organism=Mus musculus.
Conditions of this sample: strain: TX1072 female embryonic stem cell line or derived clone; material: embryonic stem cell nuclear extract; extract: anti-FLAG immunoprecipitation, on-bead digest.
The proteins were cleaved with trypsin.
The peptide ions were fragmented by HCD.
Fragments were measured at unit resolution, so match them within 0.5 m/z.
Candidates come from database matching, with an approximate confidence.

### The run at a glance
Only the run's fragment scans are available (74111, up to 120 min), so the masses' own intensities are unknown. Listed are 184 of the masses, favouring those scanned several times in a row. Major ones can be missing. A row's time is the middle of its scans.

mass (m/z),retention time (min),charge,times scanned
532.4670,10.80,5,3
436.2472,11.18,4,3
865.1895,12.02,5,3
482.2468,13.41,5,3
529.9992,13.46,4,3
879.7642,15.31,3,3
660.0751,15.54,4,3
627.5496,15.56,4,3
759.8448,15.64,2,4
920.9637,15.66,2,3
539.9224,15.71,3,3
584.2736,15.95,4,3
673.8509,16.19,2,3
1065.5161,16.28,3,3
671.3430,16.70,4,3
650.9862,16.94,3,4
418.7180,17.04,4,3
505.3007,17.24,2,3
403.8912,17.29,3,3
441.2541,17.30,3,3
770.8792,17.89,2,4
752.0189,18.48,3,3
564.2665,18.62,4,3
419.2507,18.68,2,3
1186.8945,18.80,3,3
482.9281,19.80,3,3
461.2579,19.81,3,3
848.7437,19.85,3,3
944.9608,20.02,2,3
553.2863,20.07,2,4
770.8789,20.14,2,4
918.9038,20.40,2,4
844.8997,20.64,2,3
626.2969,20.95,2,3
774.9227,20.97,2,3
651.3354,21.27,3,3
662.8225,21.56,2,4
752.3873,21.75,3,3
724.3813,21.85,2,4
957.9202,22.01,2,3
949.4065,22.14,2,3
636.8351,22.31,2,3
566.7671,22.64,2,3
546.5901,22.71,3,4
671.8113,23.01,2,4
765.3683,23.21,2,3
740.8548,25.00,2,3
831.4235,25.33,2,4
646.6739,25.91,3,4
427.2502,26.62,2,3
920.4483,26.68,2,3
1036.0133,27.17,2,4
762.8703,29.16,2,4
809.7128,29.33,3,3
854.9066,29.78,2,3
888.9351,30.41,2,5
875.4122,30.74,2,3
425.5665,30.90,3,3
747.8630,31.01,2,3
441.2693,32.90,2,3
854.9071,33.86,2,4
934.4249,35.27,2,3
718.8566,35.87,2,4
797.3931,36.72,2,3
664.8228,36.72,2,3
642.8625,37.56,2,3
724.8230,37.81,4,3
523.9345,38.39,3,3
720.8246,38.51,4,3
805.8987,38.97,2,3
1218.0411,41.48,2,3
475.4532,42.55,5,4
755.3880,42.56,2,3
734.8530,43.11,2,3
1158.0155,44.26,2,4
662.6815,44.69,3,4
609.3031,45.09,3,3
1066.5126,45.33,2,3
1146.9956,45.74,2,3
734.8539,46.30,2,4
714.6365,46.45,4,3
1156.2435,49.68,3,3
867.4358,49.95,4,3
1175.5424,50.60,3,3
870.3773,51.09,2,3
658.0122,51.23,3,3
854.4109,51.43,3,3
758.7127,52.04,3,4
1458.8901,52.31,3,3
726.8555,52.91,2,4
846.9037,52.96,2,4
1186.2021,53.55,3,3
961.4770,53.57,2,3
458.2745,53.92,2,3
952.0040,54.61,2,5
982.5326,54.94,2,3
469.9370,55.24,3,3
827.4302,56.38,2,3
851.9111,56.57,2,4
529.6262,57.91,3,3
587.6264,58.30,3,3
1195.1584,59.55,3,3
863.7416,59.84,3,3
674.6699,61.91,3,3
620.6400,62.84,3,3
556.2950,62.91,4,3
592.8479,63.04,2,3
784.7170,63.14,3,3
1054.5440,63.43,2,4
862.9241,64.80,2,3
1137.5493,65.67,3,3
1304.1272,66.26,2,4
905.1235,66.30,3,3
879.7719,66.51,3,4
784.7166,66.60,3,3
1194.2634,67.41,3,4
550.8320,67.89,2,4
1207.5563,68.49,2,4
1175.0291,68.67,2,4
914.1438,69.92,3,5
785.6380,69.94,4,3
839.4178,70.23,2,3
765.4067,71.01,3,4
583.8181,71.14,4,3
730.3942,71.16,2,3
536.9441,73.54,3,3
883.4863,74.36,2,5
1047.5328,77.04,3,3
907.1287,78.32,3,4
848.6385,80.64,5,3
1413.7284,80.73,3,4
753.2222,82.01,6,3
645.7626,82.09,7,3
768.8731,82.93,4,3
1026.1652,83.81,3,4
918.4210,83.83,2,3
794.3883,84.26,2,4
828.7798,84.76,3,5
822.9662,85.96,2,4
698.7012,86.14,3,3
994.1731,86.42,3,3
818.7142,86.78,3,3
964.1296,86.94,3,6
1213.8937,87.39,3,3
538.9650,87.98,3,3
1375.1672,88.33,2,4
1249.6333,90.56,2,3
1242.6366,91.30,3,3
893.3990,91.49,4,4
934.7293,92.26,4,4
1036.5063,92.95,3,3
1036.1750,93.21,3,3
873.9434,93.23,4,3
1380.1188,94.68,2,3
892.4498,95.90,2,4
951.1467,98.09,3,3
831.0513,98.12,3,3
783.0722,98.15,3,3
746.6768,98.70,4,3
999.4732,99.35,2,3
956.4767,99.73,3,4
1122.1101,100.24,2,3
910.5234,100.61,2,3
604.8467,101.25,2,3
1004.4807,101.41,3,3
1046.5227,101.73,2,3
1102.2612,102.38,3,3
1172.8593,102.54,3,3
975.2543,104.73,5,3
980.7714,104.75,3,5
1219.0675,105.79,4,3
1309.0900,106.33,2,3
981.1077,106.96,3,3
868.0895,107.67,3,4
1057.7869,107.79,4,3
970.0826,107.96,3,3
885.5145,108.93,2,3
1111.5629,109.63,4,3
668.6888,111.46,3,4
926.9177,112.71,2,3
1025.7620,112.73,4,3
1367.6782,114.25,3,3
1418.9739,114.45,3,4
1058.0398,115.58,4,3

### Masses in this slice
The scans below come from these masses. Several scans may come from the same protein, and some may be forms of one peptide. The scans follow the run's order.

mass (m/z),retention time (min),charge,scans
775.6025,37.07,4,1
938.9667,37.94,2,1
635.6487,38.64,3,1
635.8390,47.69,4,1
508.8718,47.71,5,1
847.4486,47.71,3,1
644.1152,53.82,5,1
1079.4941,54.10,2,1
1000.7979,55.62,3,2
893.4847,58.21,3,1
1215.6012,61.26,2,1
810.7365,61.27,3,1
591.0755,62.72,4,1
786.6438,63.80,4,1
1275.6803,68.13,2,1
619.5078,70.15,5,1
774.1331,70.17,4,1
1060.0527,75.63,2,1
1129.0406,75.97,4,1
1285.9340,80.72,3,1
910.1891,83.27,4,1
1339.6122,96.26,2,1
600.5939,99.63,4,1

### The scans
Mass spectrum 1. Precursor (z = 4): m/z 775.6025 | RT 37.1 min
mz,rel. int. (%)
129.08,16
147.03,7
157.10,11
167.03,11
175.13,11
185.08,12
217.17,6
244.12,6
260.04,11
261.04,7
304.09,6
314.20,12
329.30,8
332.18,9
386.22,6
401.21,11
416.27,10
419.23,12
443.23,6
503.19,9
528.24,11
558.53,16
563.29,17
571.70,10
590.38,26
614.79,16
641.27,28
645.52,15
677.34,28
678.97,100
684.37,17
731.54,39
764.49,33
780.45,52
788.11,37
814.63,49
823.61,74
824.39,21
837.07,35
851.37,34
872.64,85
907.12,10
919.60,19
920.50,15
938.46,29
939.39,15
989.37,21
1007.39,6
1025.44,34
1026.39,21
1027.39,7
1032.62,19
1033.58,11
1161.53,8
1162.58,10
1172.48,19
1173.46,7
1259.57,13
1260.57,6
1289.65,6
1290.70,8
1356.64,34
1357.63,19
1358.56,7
Marked peaks: 175.13 = y1 | 329.30 = y3 | 416.27 = y4 | 503.19 = y5 | 590.38 = y6 | 677.34 = y7 | 764.49 = y8 | 938.46 = y10 | 1025.44 = y11 | 1172.48 = y12 | 1259.57 = y13 | 1356.64 = y14 | 678.97 = y14++ | 780.45 = b14++ | 837.07 = b15++ | 558.53 = b15+++ | 872.64 = b16++ | 1007.39 = y11-H2O | 731.54 = b14-H3PO4++ | 823.61 = b16-H3PO4++ | 1032.62 = b20-H3PO4++ | 157.10 = b2-H3PO4 or y1-H2O | 788.11 = b15-H3PO4++ or y24+++ | 851.37 = y9 or b7 | 939.39 = y10 iso1 | 1026.39 = y11 iso1 | 1173.46 = y12 iso1 | 1260.57 = y13 iso1 | 1357.63 = y14 iso1
Match: SS[Phospho]PKEELHPTASSQLAPSFSSSSSSSSGPR
Posterior probability: 75%
Competing matches: S[Phospho]SPKEELHPTASSQLAPSFSSSSSSSSGPR [15%]

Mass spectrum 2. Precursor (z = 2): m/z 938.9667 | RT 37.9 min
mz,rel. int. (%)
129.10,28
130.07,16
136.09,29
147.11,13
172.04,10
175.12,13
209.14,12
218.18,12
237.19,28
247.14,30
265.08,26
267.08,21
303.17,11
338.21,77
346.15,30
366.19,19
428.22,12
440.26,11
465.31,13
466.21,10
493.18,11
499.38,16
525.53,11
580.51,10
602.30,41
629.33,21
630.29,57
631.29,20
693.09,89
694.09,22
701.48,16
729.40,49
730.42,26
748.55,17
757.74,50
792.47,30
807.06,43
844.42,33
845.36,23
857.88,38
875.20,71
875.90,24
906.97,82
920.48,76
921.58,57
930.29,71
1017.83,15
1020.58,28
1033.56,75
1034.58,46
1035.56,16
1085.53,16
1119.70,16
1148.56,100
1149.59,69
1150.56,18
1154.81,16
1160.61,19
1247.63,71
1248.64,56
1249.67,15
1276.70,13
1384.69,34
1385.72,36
Marked peaks: 147.11 = y1 | 303.17 = y2 | 629.33 = y4 | 792.47 = y5 | 920.48 = y7 | 1033.56 = y8 | 1148.56 = y9 | 1247.63 = y10 | 1384.69 = y11 | 693.09 = y11++ | 807.06 = y13++ | 265.08 = b2 | 493.18 = b4 | 630.29 = b5 | 729.40 = b6 | 844.42 = b7 | 1085.53 = b10 | 129.10 = y1-H2O | 748.55 = y12-H2O++ | 247.14 = b2-H2O | 346.15 = b3-H2O | 237.19 = a2 | 465.31 = a4 | 602.30 = a5 | 930.29 = prec-H2O++ | 631.29 = b5 iso1 | 730.42 = b6 iso1 | 845.36 = b7 iso1 | 921.58 = y7 iso1 | 1034.58 = y8 iso1 | 1149.59 = y9 iso1 | 1385.72 = y11 iso1
Match: YTVEHVDLGAYYYRK
Posterior probability: 99%

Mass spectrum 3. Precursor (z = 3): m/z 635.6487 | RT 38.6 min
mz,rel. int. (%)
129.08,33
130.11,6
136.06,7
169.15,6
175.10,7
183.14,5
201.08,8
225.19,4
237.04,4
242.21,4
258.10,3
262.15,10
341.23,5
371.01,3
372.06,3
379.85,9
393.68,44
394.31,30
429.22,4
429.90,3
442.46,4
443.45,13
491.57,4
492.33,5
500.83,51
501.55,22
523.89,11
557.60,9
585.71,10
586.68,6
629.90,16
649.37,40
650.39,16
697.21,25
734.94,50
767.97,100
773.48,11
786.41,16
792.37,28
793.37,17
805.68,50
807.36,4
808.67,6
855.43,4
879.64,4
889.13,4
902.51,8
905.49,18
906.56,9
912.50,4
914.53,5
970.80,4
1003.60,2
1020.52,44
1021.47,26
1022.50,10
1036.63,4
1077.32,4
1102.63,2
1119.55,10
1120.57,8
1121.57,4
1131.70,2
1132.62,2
Marked peaks: 175.10 = y1 | 792.37 = y6 | 905.49 = y7 | 1020.52 = y8 | 1119.55 = y9 | 649.37 = b5 | 786.41 = b6 | 393.68 = b6++ | 443.45 = b7++ | 500.83 = b8++ | 557.60 = b9++ | 585.71 = b10++ | 129.08 = a1 | 629.90 = prec-H2O+++ | 136.06 = immonium Y | 650.39 = b5 iso1 | 906.56 = y7 iso1 | 1021.47 = y8 iso1 | 1120.57 = y9 iso1
Match: RYTVEHVDLGAYYYR
Posterior probability: 99%

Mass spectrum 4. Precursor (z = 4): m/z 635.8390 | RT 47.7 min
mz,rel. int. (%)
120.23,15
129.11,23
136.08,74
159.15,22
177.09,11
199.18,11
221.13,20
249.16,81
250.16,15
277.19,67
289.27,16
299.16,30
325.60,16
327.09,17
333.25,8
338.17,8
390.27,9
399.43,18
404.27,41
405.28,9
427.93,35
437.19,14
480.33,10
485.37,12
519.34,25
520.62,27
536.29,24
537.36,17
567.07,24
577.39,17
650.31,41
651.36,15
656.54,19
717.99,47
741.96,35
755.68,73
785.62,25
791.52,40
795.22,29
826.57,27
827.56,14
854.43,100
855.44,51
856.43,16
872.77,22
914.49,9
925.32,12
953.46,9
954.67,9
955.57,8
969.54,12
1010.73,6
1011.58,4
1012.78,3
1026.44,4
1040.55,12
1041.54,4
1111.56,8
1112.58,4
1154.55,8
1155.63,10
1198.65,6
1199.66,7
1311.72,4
Marked peaks: 404.27 = y3 | 519.34 = y4 | 650.31 = y5 | 325.60 = y5++ | 399.43 = y6++ | 854.43 = y7 | 427.93 = y7++ | 953.46 = y8 | 1040.55 = y9 | 1154.55 = y10 | 826.57 = y15++ | 954.67 = y17++ | 717.99 = y19+++ | 755.68 = y20+++ | 277.19 = b2 | 390.27 = b3 | 872.77 = b16++ | 129.11 = y1-H2O | 969.54 = b8-NH3 | 1155.63 = b10-NH3 | 741.96 = b13-H2O++ | 785.62 = b14-H2O++ | 249.16 = a2 | 120.23 = immonium F | 136.08 = immonium Y | 159.15 = immonium W | 405.28 = y3 iso1 | 651.36 = y5 iso1 | 855.44 = y7 iso1 | 1041.54 = y9 iso1
Match: YLIGWKKPEGTINSVGFMDTRK
Posterior probability: 99%

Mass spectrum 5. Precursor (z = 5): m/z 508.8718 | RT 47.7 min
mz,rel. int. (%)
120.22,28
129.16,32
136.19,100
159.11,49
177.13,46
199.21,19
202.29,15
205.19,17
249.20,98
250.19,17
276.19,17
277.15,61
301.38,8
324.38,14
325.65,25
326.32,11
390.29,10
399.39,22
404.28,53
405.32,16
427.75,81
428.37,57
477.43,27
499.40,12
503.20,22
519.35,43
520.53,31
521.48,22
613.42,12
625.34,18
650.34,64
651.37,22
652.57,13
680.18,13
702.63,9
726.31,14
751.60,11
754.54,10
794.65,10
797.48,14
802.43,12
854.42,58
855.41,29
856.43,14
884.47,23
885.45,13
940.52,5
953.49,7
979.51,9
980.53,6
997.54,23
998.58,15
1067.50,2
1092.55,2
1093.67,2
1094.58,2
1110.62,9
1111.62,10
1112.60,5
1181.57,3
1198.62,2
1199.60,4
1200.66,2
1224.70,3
The same neutral mass as scan 4, in a different charge state and at about the same time. Shared peaks include scan 4's y3, y4, y5, y5++, y6++, y7, y7++ and y8.
Marked peaks: 404.28 = y3 | 519.35 = y4 | 650.34 = y5 | 325.65 = y5++ | 797.48 = y6 | 399.39 = y6++ | 854.42 = y7 | 427.75 = y7++ | 953.49 = y8 | 477.43 = y8++ | 277.15 = b2 | 390.29 = b3 | 794.65 = b14++ | 129.16 = y1-H2O | 1110.62 = b20-H2O++ | 249.20 = a2 | 120.22 = immonium F | 136.19 = immonium Y | 159.11 = immonium W | 405.32 = y3 iso1 | 651.37 = y5 iso1 | 855.41 = y7 iso1
Match: YLIGWKKPEGTINSVGFMDTRK
Posterior probability: 90%

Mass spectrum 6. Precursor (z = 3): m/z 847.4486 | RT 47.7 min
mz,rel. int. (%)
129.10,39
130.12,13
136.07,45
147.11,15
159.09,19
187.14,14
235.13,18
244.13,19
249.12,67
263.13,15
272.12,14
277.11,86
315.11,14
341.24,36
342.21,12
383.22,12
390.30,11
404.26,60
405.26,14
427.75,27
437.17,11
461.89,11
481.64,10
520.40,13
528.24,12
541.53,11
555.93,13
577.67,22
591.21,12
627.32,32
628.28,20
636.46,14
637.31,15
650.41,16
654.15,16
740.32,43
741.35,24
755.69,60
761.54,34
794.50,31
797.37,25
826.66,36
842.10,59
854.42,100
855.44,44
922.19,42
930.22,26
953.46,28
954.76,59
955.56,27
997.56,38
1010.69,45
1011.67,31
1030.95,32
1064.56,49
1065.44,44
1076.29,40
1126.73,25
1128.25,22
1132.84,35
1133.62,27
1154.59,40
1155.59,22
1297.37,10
Same neutral mass as scan 5, at another charge and at about the same time. The peaks in common include that scan's b3, b14++, y3, y5, y6, y7, y7++ and y8.
Marked peaks: 147.11 = y1 | 404.26 = y3 | 650.41 = y5 | 797.37 = y6 | 854.42 = y7 | 427.75 = y7++ | 953.46 = y8 | 1154.59 = y10 | 826.66 = y15++ | 954.76 = y17++ | 1076.29 = y19++ | 1132.84 = y20++ | 755.69 = y20+++ | 277.11 = b2 | 390.30 = b3 | 761.54 = b6 | 637.31 = b11++ | 794.50 = b14++ | 129.10 = y1-H2O | 249.12 = a2 | 136.07 = immonium Y | 159.09 = immonium W | 405.26 = y3 iso1 | 855.44 = y7 iso1
Match: YLIGWKKPEGTINSVGFMDTRK
Posterior probability: 99%

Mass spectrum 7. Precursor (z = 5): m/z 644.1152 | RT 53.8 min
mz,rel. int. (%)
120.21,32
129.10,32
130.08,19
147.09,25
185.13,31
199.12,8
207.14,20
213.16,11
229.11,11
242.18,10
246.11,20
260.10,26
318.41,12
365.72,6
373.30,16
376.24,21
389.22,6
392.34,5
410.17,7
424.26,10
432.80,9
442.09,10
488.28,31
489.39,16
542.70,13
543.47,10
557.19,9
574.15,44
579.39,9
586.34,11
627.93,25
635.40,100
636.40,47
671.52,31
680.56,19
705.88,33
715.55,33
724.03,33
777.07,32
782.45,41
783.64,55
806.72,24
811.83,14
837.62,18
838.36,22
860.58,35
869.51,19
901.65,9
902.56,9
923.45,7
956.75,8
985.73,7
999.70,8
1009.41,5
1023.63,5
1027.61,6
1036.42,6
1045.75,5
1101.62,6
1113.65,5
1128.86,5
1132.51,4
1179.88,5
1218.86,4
Marked peaks: 147.09 = y1 | 260.10 = y2 | 373.30 = y3 | 488.28 = y4 | 635.40 = y5 | 318.41 = y5++ | 782.45 = y6 | 869.51 = y7 | 442.09 = b5 | 579.39 = b6 | 432.80 = b8++ | 1027.61 = b9 | 542.70 = b10++ | 586.34 = b11++ | 680.56 = b13++ | 724.03 = b14++ | 838.36 = b16++ | 783.64 = b23+++ | 129.10 = y1-H2O | 1009.41 = b9-H2O | 242.18 = b3 or y2-H2O | 120.21 = immonium F | 636.40 = y5 iso1
Match: SGPSLHREYGSTSSIDKQGTSGDSFFDLLK
Posterior probability: 99%

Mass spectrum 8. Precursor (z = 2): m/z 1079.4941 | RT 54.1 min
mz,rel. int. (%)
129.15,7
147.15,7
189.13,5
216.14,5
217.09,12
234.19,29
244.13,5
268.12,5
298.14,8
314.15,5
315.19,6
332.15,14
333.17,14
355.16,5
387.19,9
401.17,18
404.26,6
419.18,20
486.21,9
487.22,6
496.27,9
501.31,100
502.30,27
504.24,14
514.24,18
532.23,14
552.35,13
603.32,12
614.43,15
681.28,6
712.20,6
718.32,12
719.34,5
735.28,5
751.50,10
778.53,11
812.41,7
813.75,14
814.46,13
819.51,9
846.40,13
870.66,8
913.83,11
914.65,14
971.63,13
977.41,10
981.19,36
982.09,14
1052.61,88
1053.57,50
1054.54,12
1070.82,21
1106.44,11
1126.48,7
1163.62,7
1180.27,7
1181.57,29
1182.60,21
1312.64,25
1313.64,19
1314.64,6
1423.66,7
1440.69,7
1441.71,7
Marked peaks: 147.15 = y1 | 234.19 = y2 | 404.26 = y4 | 501.31 = y5 | 614.43 = y6 | 751.50 = y7 | 1052.61 = y10 | 1181.57 = y11 | 1312.64 = y12 | 1440.69 = y13 | 778.53 = y14++ | 870.66 = y16++ | 971.63 = y18++ | 217.09 = b2 | 332.15 = b3 | 419.18 = b4 | 532.23 = b5 | 603.32 = b6 | 718.32 = b7 | 846.40 = b8 | 977.41 = b9 | 1106.44 = b10 | 129.15 = y1-H2O | 216.14 = y2-H2O | 315.19 = y3-H2O | 387.19 = y4-NH3 | 1163.62 = y11-H2O | 1423.66 = y13-NH3 | 314.15 = b3-H2O | 401.17 = b4-H2O | 514.24 = b5-H2O | 189.13 = a2 | 504.24 = a5 | 1070.82 = prec-H2O++ | 502.30 = y5 iso1 | 719.34 = b7 iso1 | 1053.57 = y10 iso1 | 1182.60 = y11 iso1 | 1313.64 = y12 iso1 | 1441.71 = y13 iso1
Match: SEDSLADQMEPTCHLPAVSK
Posterior probability: 99%

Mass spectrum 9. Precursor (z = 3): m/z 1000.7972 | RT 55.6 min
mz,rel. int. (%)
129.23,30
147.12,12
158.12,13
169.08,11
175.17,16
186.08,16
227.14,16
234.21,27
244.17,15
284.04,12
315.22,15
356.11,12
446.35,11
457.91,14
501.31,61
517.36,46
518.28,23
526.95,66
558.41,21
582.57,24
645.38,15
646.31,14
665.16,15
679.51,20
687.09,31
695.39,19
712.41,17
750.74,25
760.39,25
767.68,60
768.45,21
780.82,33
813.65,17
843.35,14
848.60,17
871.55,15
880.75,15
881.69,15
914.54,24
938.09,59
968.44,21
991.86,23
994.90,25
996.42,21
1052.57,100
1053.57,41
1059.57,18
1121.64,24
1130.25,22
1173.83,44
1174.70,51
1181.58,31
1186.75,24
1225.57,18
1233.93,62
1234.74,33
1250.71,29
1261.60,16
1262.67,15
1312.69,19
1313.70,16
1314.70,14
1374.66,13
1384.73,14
Compared with scan 8, this peptide measures about 842.40 Da heavier. Shared peaks include scan 8's y1, y2, y5, y10, y11 and y12. Shifted by that mass: scan 8's b2 to 1059.57 (b9 here), b3 to 1174.70 (b10 here), b4 to 1261.60 (b11 here), b5 to 1374.66 (b12 here).
Marked peaks: 147.12 = y1 | 234.21 = y2 | 501.31 = y5 | 1052.57 = y10 | 526.95 = y10++ | 1181.58 = y11 | 1312.69 = y12 | 938.09 = y25+++ | 843.35 = b7 | 1059.57 = b9 | 1174.70 = b10 | 1261.60 = b11 | 1374.66 = b12 | 780.82 = b14++ | 1250.71 = b22++ | 315.22 = y3-H2O | 994.90 = prec-H2O+++ | 1053.57 = y10 iso1 | 1262.67 = b11 iso1 | 1313.70 = y12 iso1
Match: STPSWQRSEDSLADQMEPTCHLPAVSK
Posterior probability: 99%

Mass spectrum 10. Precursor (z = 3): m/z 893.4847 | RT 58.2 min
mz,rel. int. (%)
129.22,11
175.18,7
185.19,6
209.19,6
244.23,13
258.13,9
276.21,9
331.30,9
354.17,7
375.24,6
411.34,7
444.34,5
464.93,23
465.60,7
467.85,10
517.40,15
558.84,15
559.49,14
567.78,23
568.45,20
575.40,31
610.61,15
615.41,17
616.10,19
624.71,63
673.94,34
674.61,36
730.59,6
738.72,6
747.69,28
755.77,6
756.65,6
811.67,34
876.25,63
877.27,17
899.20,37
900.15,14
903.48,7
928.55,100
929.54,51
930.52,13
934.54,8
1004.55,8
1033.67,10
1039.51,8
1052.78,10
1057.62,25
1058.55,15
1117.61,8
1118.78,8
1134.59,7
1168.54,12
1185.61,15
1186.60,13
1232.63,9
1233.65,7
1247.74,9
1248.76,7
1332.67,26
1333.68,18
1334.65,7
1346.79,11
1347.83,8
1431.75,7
Marked peaks: 244.23 = y2 | 331.30 = y3 | 575.40 = y5 | 928.55 = y9 | 464.93 = y9++ | 1057.62 = y10 | 1185.61 = y11 | 1332.67 = y12 | 1431.75 = y13 | 411.34 = b7++ | 934.54 = b8 | 467.85 = b8++ | 1033.67 = b9 | 1134.59 = b10 | 567.78 = b10++ | 1247.74 = b11 | 624.71 = b11++ | 1346.79 = b12 | 673.94 = b12++ | 747.69 = b13++ | 811.67 = b14++ | 876.25 = b15++ | 1052.78 = b19++ | 129.22 = y1-H2O | 1039.51 = y10-H2O | 1168.54 = y11-NH3 | 1117.61 = b10-NH3 | 738.72 = b13-H2O++ | 517.40 = b4-H2O or b9++ | 1058.55 = y10 iso1 | 1186.60 = y11 iso1 | 1248.76 = b11 iso1 | 1333.68 = y12 iso1 | 1347.83 = b12 iso1
Match: KRHIGNDIVTIVFQEPGAQPFSPK
Posterior probability: 99%

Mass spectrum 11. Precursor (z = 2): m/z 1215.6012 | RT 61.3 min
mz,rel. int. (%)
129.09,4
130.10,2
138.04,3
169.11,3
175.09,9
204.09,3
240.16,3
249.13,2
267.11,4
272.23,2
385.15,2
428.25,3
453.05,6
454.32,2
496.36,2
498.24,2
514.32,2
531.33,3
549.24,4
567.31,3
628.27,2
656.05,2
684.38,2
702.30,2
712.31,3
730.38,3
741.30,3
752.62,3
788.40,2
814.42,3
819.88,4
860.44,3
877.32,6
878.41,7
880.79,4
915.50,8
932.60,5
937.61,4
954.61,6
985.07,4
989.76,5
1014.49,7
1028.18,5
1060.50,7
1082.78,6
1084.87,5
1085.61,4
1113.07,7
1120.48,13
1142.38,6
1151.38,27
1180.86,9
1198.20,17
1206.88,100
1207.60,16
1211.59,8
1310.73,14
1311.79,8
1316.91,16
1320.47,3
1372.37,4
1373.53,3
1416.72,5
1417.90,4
Marked peaks: 175.09 = y1 | 531.33 = y4 | 954.61 = y9 | 1310.73 = y12 | 656.05 = y12++ | 932.60 = y17++ | 1151.38 = y20++ | 267.11 = b2 | 453.05 = b3 | 567.31 = b4 | 877.32 = b6 | 1120.48 = b9 | 514.32 = y4-NH3 | 684.38 = y6-NH3 | 937.61 = y9-NH3 | 249.13 = b2-H2O | 549.24 = b4-H2O | 712.31 = b5-H2O | 860.44 = b6-NH3 | 702.30 = a5 | 1206.88 = prec-H2O++ | 1311.79 = y12 iso1
Match: EHWNYFGADENLGPVAVSIRR
Posterior probability: 99%

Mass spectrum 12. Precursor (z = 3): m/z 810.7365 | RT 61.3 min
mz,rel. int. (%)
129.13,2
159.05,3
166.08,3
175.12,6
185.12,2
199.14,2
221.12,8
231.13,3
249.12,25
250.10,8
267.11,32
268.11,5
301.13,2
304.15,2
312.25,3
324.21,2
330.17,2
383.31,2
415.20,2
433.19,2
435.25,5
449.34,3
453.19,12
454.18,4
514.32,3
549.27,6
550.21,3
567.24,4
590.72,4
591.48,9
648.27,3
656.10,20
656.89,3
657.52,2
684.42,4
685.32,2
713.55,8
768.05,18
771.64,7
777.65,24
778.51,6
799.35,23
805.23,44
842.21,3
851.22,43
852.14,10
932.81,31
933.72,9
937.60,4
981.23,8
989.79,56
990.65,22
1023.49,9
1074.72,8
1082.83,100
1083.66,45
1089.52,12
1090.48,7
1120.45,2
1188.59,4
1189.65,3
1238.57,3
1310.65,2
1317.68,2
The same neutral mass as scan 11, in a different charge state and at about the same time. The peaks in common include that scan's b2, b3, b4, b9, y1, y12, y12++ and y17++.
Marked peaks: 175.12 = y1 | 166.08 = y2++ | 449.34 = y8++ | 591.48 = y11++ | 1310.65 = y12 | 656.10 = y12++ | 713.55 = y13++ | 777.65 = y15++ | 851.22 = y16++ | 932.81 = y17++ | 989.79 = y18++ | 1082.83 = y19++ | 267.11 = b2 | 453.19 = b3 | 567.24 = b4 | 1120.45 = b9 | 514.32 = y4-NH3 | 684.42 = y6-NH3 | 937.60 = y9-NH3 | 249.12 = b2-H2O | 435.25 = b3-H2O | 549.27 = b4-H2O | 159.05 = immonium W | 454.18 = b3 iso1 | 685.32 = y6-NH3 iso1
Match: EHWNYFGADENLGPVAVSIRR
Posterior probability: 99%

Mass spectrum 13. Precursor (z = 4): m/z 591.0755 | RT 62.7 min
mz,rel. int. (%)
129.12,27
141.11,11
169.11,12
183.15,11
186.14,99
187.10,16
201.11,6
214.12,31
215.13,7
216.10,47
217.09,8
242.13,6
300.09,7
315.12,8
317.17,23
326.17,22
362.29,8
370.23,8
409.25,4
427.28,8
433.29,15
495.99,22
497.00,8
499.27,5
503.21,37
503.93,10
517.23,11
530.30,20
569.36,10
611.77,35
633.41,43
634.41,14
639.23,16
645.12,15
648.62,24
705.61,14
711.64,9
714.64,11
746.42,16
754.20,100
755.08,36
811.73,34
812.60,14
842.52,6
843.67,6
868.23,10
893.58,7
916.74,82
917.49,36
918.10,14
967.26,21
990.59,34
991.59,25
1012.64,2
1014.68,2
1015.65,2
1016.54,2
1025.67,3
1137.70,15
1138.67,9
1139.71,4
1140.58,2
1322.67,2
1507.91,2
Marked peaks: 362.29 = y3 | 433.29 = y4 | 633.41 = y6 | 317.17 = y6++ | 746.42 = y7 | 893.58 = y8 | 990.59 = y9 | 495.99 = y9++ | 1137.70 = y10 | 569.36 = y10++ | 1322.67 = y12 | 705.61 = y13++ | 754.20 = y14++ | 503.21 = y14+++ | 811.73 = y15++ | 868.23 = y16++ | 916.74 = y17++ | 611.77 = y17+++ | 967.26 = y18++ | 645.12 = y18+++ | 214.12 = b2 | 315.12 = b3 | 530.30 = b5 | 129.12 = y1-H2O | 186.14 = a2 | 634.41 = y6 iso1 | 991.59 = y9 iso1 | 1138.67 = y10 iso1
Match: NVTNTPIDPSGKFPFISLASKK
Posterior probability: 99%

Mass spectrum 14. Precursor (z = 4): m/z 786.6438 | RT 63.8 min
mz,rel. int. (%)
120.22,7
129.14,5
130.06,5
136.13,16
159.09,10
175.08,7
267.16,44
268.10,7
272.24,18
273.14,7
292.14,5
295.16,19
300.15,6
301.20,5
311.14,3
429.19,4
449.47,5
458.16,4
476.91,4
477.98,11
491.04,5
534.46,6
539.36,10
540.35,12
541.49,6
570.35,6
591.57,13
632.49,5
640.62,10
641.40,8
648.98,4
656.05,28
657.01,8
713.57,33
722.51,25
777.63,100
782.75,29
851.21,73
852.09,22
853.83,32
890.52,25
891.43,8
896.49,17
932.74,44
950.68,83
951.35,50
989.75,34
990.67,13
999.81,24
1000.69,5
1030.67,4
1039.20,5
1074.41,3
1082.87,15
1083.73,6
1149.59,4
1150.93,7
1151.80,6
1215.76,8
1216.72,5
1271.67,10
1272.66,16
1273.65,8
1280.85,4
Compared with scan 11, this peptide measures about 713.36 Da heavier. Recurring here: scan 11's y1, y12++ and y17++.
Marked peaks: 175.08 = y1 | 449.47 = y8++ | 477.98 = y9++ | 534.46 = y10++ | 591.57 = y11++ | 656.05 = y12++ | 713.57 = y13++ | 777.63 = y15++ | 851.21 = y16++ | 932.74 = y17++ | 989.75 = y18++ | 1082.87 = y19++ | 1215.76 = y21++ | 853.83 = y22+++ | 896.49 = y23+++ | 950.68 = y24+++ | 999.81 = y25+++ | 295.16 = b2 | 458.16 = b3 | 640.62 = b9++ | 722.51 = b10++ | 1039.20 = b16++ | 1149.59 = b8-NH3 | 267.16 = a2 | 136.13 = immonium Y | 159.09 = immonium W
Match: FFYQKEHWNYFGADENLGPVAVSIRR
Posterior probability: 99%

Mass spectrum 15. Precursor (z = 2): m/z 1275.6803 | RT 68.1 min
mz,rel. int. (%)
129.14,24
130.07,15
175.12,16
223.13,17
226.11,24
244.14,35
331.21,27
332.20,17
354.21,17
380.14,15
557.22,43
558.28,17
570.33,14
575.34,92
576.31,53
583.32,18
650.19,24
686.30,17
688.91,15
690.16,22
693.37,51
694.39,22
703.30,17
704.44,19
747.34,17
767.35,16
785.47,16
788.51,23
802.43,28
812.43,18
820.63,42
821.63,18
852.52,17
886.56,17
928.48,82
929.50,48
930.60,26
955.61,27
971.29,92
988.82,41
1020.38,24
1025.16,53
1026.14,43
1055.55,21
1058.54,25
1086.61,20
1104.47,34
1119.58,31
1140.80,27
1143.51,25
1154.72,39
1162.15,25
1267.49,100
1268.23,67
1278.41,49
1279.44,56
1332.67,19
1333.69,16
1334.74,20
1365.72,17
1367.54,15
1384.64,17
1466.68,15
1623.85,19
Compared with scan 10, this peptide measures about 128.09 Da lighter. The peaks in common include that scan's y2, y3, y5, y9 and y12. Shifted by that mass: that scan's b11 to 1119.58 (b10 here).
Marked peaks: 244.14 = y2 | 331.21 = y3 | 575.34 = y5 | 703.30 = y6 | 928.48 = y9 | 1332.67 = y12 | 693.37 = b6 | 1119.58 = b10 | 1365.72 = b12 | 226.11 = y2-H2O | 686.30 = y6-NH3 | 788.51 = b7-H2O | 129.14 = a1 or y1-H2O | 1267.49 = prec-NH3++ | 694.39 = b6 iso1 | 929.50 = y9 iso1 | 1333.69 = y12 iso1
Match: RHIGNDIVTIVFQEPGAQPFSPK
Posterior probability: 90%

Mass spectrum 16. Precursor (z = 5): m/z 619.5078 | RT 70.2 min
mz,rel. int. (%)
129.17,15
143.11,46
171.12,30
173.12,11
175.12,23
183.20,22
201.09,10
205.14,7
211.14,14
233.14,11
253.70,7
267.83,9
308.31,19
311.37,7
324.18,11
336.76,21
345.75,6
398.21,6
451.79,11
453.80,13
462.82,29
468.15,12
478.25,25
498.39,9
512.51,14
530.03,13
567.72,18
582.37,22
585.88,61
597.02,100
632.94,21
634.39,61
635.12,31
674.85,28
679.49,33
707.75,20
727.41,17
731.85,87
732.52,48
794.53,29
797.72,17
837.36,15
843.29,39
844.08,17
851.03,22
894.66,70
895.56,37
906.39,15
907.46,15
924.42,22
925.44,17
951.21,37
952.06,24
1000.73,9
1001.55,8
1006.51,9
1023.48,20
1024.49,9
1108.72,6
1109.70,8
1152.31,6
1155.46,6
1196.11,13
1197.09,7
Marked peaks: 175.12 = y1 | 211.14 = y3++ | 478.25 = y4 | 308.31 = y5++ | 336.76 = y6++ | 451.79 = y8++ | 794.53 = y14++ | 530.03 = y14+++ | 851.03 = y15++ | 567.72 = y15+++ | 894.66 = y16++ | 597.02 = y16+++ | 951.21 = y17++ | 634.39 = y17+++ | 1000.73 = y18++ | 1108.72 = y20++ | 1152.31 = y21++ | 797.72 = y22+++ | 843.29 = y23+++ | 171.12 = b2 | 731.85 = b20+++ | 143.11 = a2
Match: VAPLWHSSSEVLSLADRTLETEGHGMDR
Posterior probability: 99%

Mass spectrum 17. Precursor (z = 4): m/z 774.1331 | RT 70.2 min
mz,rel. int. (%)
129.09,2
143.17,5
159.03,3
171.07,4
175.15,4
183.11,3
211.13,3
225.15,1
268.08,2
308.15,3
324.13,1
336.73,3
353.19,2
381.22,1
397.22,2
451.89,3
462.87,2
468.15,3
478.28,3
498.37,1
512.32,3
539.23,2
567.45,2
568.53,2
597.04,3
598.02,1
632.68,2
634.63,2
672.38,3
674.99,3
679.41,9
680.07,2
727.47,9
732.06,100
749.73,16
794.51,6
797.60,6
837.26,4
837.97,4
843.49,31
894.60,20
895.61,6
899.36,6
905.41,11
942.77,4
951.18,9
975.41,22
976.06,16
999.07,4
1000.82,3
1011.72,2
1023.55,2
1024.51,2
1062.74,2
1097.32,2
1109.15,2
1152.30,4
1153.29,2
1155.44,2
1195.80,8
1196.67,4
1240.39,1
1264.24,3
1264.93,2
Same neutral mass as scan 16, at another charge and at about the same time. The peaks in common include that scan's y6++, y8++, y14++, y16++, y17++, y18++, y21++ and y23+++.
Marked peaks: 175.15 = y1 | 211.13 = y3++ | 478.28 = y4 | 308.15 = y5++ | 672.38 = y6 | 336.73 = y6++ | 451.89 = y8++ | 794.51 = y14++ | 894.60 = y16++ | 951.18 = y17++ | 1000.82 = y18++ | 1152.30 = y21++ | 1195.80 = y22++ | 1264.24 = y23++ | 843.49 = y23+++ | 905.41 = y24+++ | 171.07 = b2 | 268.08 = b3 | 567.45 = b5 | 837.97 = b16-H2O++ | 143.17 = a2 | 975.41 = b18++ or y26+++ | 159.03 = immonium W
Match: VAPLWHSSSEVLSLADRTLETEGHGMDR
Posterior probability: 99%

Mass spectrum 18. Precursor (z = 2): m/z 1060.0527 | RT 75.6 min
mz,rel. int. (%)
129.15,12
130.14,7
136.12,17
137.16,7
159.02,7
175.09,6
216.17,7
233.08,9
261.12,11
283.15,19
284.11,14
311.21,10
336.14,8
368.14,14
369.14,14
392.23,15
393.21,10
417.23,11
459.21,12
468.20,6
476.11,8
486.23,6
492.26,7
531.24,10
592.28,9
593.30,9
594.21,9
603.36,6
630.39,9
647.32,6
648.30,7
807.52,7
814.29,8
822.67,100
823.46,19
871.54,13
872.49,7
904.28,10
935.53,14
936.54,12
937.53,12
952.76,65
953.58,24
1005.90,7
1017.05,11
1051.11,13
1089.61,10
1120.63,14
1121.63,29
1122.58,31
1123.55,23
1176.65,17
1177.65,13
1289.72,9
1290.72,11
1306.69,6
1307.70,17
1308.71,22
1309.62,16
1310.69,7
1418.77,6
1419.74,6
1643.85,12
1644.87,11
Marked peaks: 175.09 = y1 | 531.24 = y4 | 871.54 = y8 | 1089.61 = y10 | 1176.65 = y11 | 1289.72 = y12 | 1418.77 = y13 | 1643.85 = y16 | 822.67 = y16++ | 904.28 = y17++ | 952.76 = y18++ | 216.17 = b2 | 476.11 = b4 | 459.21 = b4-NH3 | 630.39 = y5 or b6 | 1051.11 = prec-H2O++ | 136.12 = immonium Y | 159.02 = immonium W | 872.49 = y8 iso1 | 1177.65 = y11 iso1 | 1419.74 = y13 iso1 | 1644.87 = y16 iso1
Match: SKPYPGAELSSMGAIVWAVR
Posterior probability: 99%

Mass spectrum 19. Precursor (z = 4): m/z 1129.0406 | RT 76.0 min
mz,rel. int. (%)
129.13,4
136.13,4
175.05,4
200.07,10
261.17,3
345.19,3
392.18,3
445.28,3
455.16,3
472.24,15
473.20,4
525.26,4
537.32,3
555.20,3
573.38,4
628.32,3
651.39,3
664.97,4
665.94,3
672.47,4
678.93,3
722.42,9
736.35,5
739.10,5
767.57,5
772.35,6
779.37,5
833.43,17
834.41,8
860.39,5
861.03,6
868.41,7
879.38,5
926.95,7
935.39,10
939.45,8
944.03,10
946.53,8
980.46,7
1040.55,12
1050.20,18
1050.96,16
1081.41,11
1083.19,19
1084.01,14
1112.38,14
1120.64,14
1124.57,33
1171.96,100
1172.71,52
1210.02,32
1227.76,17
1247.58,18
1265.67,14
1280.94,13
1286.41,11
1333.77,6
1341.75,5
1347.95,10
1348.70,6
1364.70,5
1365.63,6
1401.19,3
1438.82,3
Marked peaks: 261.17 = y2 | 472.24 = y4 | 573.38 = y5 | 736.35 = y6 | 833.43 = y7 | 946.53 = y8 | 1265.67 = y11 | 1364.70 = y12 | 767.57 = y19+++ | 200.07 = b2 | 678.93 = b13++ | 722.42 = b14++ | 860.39 = b16++ | 1050.20 = b27+++ | 1083.19 = b28+++ | 1112.38 = b29+++ | 1347.95 = b35+++ | 129.13 = y1-H2O | 455.16 = y4-NH3 | 555.20 = y5-H2O | 1247.58 = y11-H2O | 1124.57 = prec-H2O++++ | 136.13 = immonium Y | 473.20 = y4 iso1 | 834.41 = y7 iso1 | 1365.63 = y12 iso1
Match: AQLDTKTDSTGTHSLYTTYKDYEIMFHVSTMLPYTPNNK via the M+1 peak
Posterior probability: 90%

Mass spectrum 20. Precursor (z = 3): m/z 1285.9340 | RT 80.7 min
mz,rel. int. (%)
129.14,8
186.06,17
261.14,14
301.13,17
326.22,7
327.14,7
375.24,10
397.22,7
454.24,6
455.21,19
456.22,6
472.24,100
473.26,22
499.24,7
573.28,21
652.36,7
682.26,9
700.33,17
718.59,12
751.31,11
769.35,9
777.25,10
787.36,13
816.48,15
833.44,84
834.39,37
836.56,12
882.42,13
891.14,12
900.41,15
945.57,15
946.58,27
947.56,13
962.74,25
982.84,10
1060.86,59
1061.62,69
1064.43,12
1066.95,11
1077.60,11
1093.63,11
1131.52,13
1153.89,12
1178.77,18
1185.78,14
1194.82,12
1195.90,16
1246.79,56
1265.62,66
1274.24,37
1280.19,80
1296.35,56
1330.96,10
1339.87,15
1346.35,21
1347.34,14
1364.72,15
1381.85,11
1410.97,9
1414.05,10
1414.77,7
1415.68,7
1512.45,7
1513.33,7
Marked peaks: 261.14 = y2 | 375.24 = y3 | 472.24 = y4 | 573.28 = y5 | 833.44 = y7 | 946.58 = y8 | 1077.60 = y9 | 1364.72 = y12 | 751.31 = y13++ | 700.33 = b7 | 787.36 = b8 | 900.41 = b9 | 836.56 = b15++ | 982.84 = b17++ | 1246.79 = b21++ | 1339.87 = b23++ | 1512.45 = b26++ | 129.14 = y1-H2O | 454.24 = y4-H2O | 455.21 = y4-NH3 | 682.26 = b7-H2O | 769.35 = b8-H2O | 882.42 = b9-H2O | 1265.62 = y11 or b12 | 1296.35 = y21++ or b22++ | 1280.19 = prec-H2O+++ | 456.22 = y4-NH3 iso1 | 473.26 = y4 iso1 | 834.39 = y7 iso1 | 947.56 = y8 iso1
Match: TDSTGTHSLYTTYKDYEIMFHVSTMLPYTPNNK
Posterior probability: 99%

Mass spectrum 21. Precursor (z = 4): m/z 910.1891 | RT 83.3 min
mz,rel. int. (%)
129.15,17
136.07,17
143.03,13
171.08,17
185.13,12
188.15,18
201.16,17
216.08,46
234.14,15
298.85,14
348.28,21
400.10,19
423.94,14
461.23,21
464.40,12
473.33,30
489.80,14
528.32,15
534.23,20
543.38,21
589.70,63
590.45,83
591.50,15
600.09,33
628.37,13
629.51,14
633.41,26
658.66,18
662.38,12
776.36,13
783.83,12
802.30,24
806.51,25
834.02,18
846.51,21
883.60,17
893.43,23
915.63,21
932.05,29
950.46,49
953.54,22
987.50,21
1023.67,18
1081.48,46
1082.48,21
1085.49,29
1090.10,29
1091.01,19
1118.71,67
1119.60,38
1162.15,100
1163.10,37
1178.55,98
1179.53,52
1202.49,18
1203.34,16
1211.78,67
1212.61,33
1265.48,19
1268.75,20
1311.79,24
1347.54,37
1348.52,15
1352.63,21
Marked peaks: 234.14 = y2 | 348.28 = y3 | 461.23 = y4 | 806.51 = y7 | 893.43 = y8 | 950.46 = y9 | 1081.48 = y10 | 1178.55 = y11 | 589.70 = y11++ | 1265.48 = y12 | 1352.63 = y13 | 1090.10 = y21++ | 1118.71 = y22++ | 1162.15 = y23++ | 1211.78 = y24++ | 1311.79 = y26++ | 1347.54 = y27++ | 216.08 = b2 | 846.51 = b10 | 129.15 = y1-H2O | 400.10 = b4-H2O | 528.32 = b6-H2O | 1085.49 = b13-H2O | 188.15 = a2 | 633.41 = y12++ or b7 | 1082.48 = y10 iso1 | 1179.53 = y11 iso1
Match: NTTTGASAAAVASLVSGPLSHSASFSSPMGSTEDLNSK
Posterior probability: 99%

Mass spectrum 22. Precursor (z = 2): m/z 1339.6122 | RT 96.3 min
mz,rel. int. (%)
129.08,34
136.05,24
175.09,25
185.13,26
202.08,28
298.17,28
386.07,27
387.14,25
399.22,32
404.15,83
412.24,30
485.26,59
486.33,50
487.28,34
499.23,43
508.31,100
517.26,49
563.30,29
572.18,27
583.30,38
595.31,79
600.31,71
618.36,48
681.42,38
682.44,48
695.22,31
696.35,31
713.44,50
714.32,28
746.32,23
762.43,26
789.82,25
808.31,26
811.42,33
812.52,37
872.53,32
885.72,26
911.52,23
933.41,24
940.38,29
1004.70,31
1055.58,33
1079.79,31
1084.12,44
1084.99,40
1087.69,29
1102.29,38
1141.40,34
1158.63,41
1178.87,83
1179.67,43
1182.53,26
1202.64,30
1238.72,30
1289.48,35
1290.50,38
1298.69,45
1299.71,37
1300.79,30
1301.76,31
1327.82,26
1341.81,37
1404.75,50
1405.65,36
Marked peaks: 508.31 = y4 | 595.31 = y5 | 811.42 = y7 | 940.38 = y8 | 1055.58 = y9 | 1202.64 = y10 | 1289.48 = y11 | 1404.75 = y12 | 202.08 = b2 | 404.15 = b4 | 517.26 = b5 | 618.36 = b6 | 129.08 = y1-H2O | 185.13 = b2-NH3 | 386.07 = b4-H2O | 499.23 = b5-H2O | 600.31 = b6-H2O | 713.44 = b7-H2O | 136.05 = immonium Y | 1405.65 = y12 iso1
Match: SNSDITISELDVDSFDECISPTYK
Posterior probability: 90%

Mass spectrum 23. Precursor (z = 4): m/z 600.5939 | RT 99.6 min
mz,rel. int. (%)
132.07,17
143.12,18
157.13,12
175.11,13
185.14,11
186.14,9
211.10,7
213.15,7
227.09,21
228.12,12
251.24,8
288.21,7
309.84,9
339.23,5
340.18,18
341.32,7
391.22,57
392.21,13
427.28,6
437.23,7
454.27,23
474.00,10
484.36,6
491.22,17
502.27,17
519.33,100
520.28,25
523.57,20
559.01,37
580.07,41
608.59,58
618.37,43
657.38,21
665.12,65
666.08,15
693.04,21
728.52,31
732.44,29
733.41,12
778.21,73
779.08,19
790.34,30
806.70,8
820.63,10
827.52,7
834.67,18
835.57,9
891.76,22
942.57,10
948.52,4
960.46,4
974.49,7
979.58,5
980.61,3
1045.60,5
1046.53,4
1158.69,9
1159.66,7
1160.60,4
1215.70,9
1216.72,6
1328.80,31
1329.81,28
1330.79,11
Marked peaks: 175.11 = y1 | 288.21 = y2 | 391.22 = y3 | 519.33 = y4 | 618.37 = y5 | 309.84 = y5++ | 732.44 = y6 | 974.49 = y8 | 979.58 = b9 | 559.01 = b10++ | 1215.70 = b11 | 608.59 = b11++ | 1328.80 = b12 | 665.12 = b12++ | 778.21 = b14++ | 834.67 = b15++ | 891.76 = b16++ | 157.13 = y1-H2O | 502.27 = y4-NH3 | 827.52 = y7-H2O | 143.12 = a2 | 392.21 = y3 iso1 | 520.28 = y4 iso1 | 733.41 = y6 iso1 | 980.61 = b9 iso1 | 1216.72 = b11 iso1 | 1329.81 = b12 iso1
Match: GLPLKEVLEHVIPELNVQCLR
Posterior probability: 99%

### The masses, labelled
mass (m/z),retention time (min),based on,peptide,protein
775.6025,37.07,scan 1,SS[Phospho]PKEELHPTASSQLAPSFSSSSSSSSGPR (site uncertain),Sipa1l1
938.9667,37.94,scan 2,YTVEHVDLGAYYYRK,Sipa1l1
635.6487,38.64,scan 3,RYTVEHVDLGAYYYR,Sipa1l1
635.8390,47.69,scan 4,YLIGWKKPEGTINSVGFMDTRK,Sipa1l1
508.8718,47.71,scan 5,YLIGWKKPEGTINSVGFMDTRK,Sipa1l1
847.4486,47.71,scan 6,YLIGWKKPEGTINSVGFMDTRK,Sipa1l1
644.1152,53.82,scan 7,SGPSLHREYGSTSSIDKQGTSGDSFFDLLK,Sipa1l1
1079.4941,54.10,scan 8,SEDSLADQMEPTCHLPAVSK,Sipa1l1
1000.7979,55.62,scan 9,STPSWQRSEDSLADQMEPTCHLPAVSK,Sipa1l1
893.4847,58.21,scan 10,KRHIGNDIVTIVFQEPGAQPFSPK,Sipa1l1
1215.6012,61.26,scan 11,EHWNYFGADENLGPVAVSIRR,Sipa1l1
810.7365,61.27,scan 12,EHWNYFGADENLGPVAVSIRR,Sipa1l1
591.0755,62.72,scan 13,NVTNTPIDPSGKFPFISLASKK,Sipa1l1
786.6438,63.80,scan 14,FFYQKEHWNYFGADENLGPVAVSIRR,Sipa1l1
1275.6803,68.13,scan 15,RHIGNDIVTIVFQEPGAQPFSPK,Sipa1l1
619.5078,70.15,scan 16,VAPLWHSSSEVLSLADRTLETEGHGMDR,Sipa1l1
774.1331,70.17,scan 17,VAPLWHSSSEVLSLADRTLETEGHGMDR,Sipa1l1
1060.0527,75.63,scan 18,SKPYPGAELSSMGAIVWAVR,Sipa1l1
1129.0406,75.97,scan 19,AQLDTKTDSTGTHSLYTTYKDYEIMFHVSTMLPYTPNNK via the M+1 peak,Sipa1l1
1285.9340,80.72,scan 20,TDSTGTHSLYTTYKDYEIMFHVSTMLPYTPNNK,Sipa1l1
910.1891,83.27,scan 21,NTTTGASAAAVASLVSGPLSHSASFSSPMGSTEDLNSK,Sipa1l1
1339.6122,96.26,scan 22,SNSDITISELDVDSFDECISPTYK,Sipa1l1
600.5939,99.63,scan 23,GLPLKEVLEHVIPELNVQCLR,Sipa1l1

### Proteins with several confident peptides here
- Scans 1, 2, 3, 4, 5, 6, 7, 8, 9, 10, 11, 12, 13, 14, 15, 16, 17, 18, 19, 20, 21, 22 and 23: 19 peptides of Signal-induced proliferation-associated 1-like protein 1 (Sipa1l1, Q8C0T5). These scans cover residues 174-227, 358-395, 479-520, 567-587, 659-697, 703-726, 820-841, 845-864, 1200-1226, 1338-1365, 1421-1450 and 1462-1483 of its 1782 residues.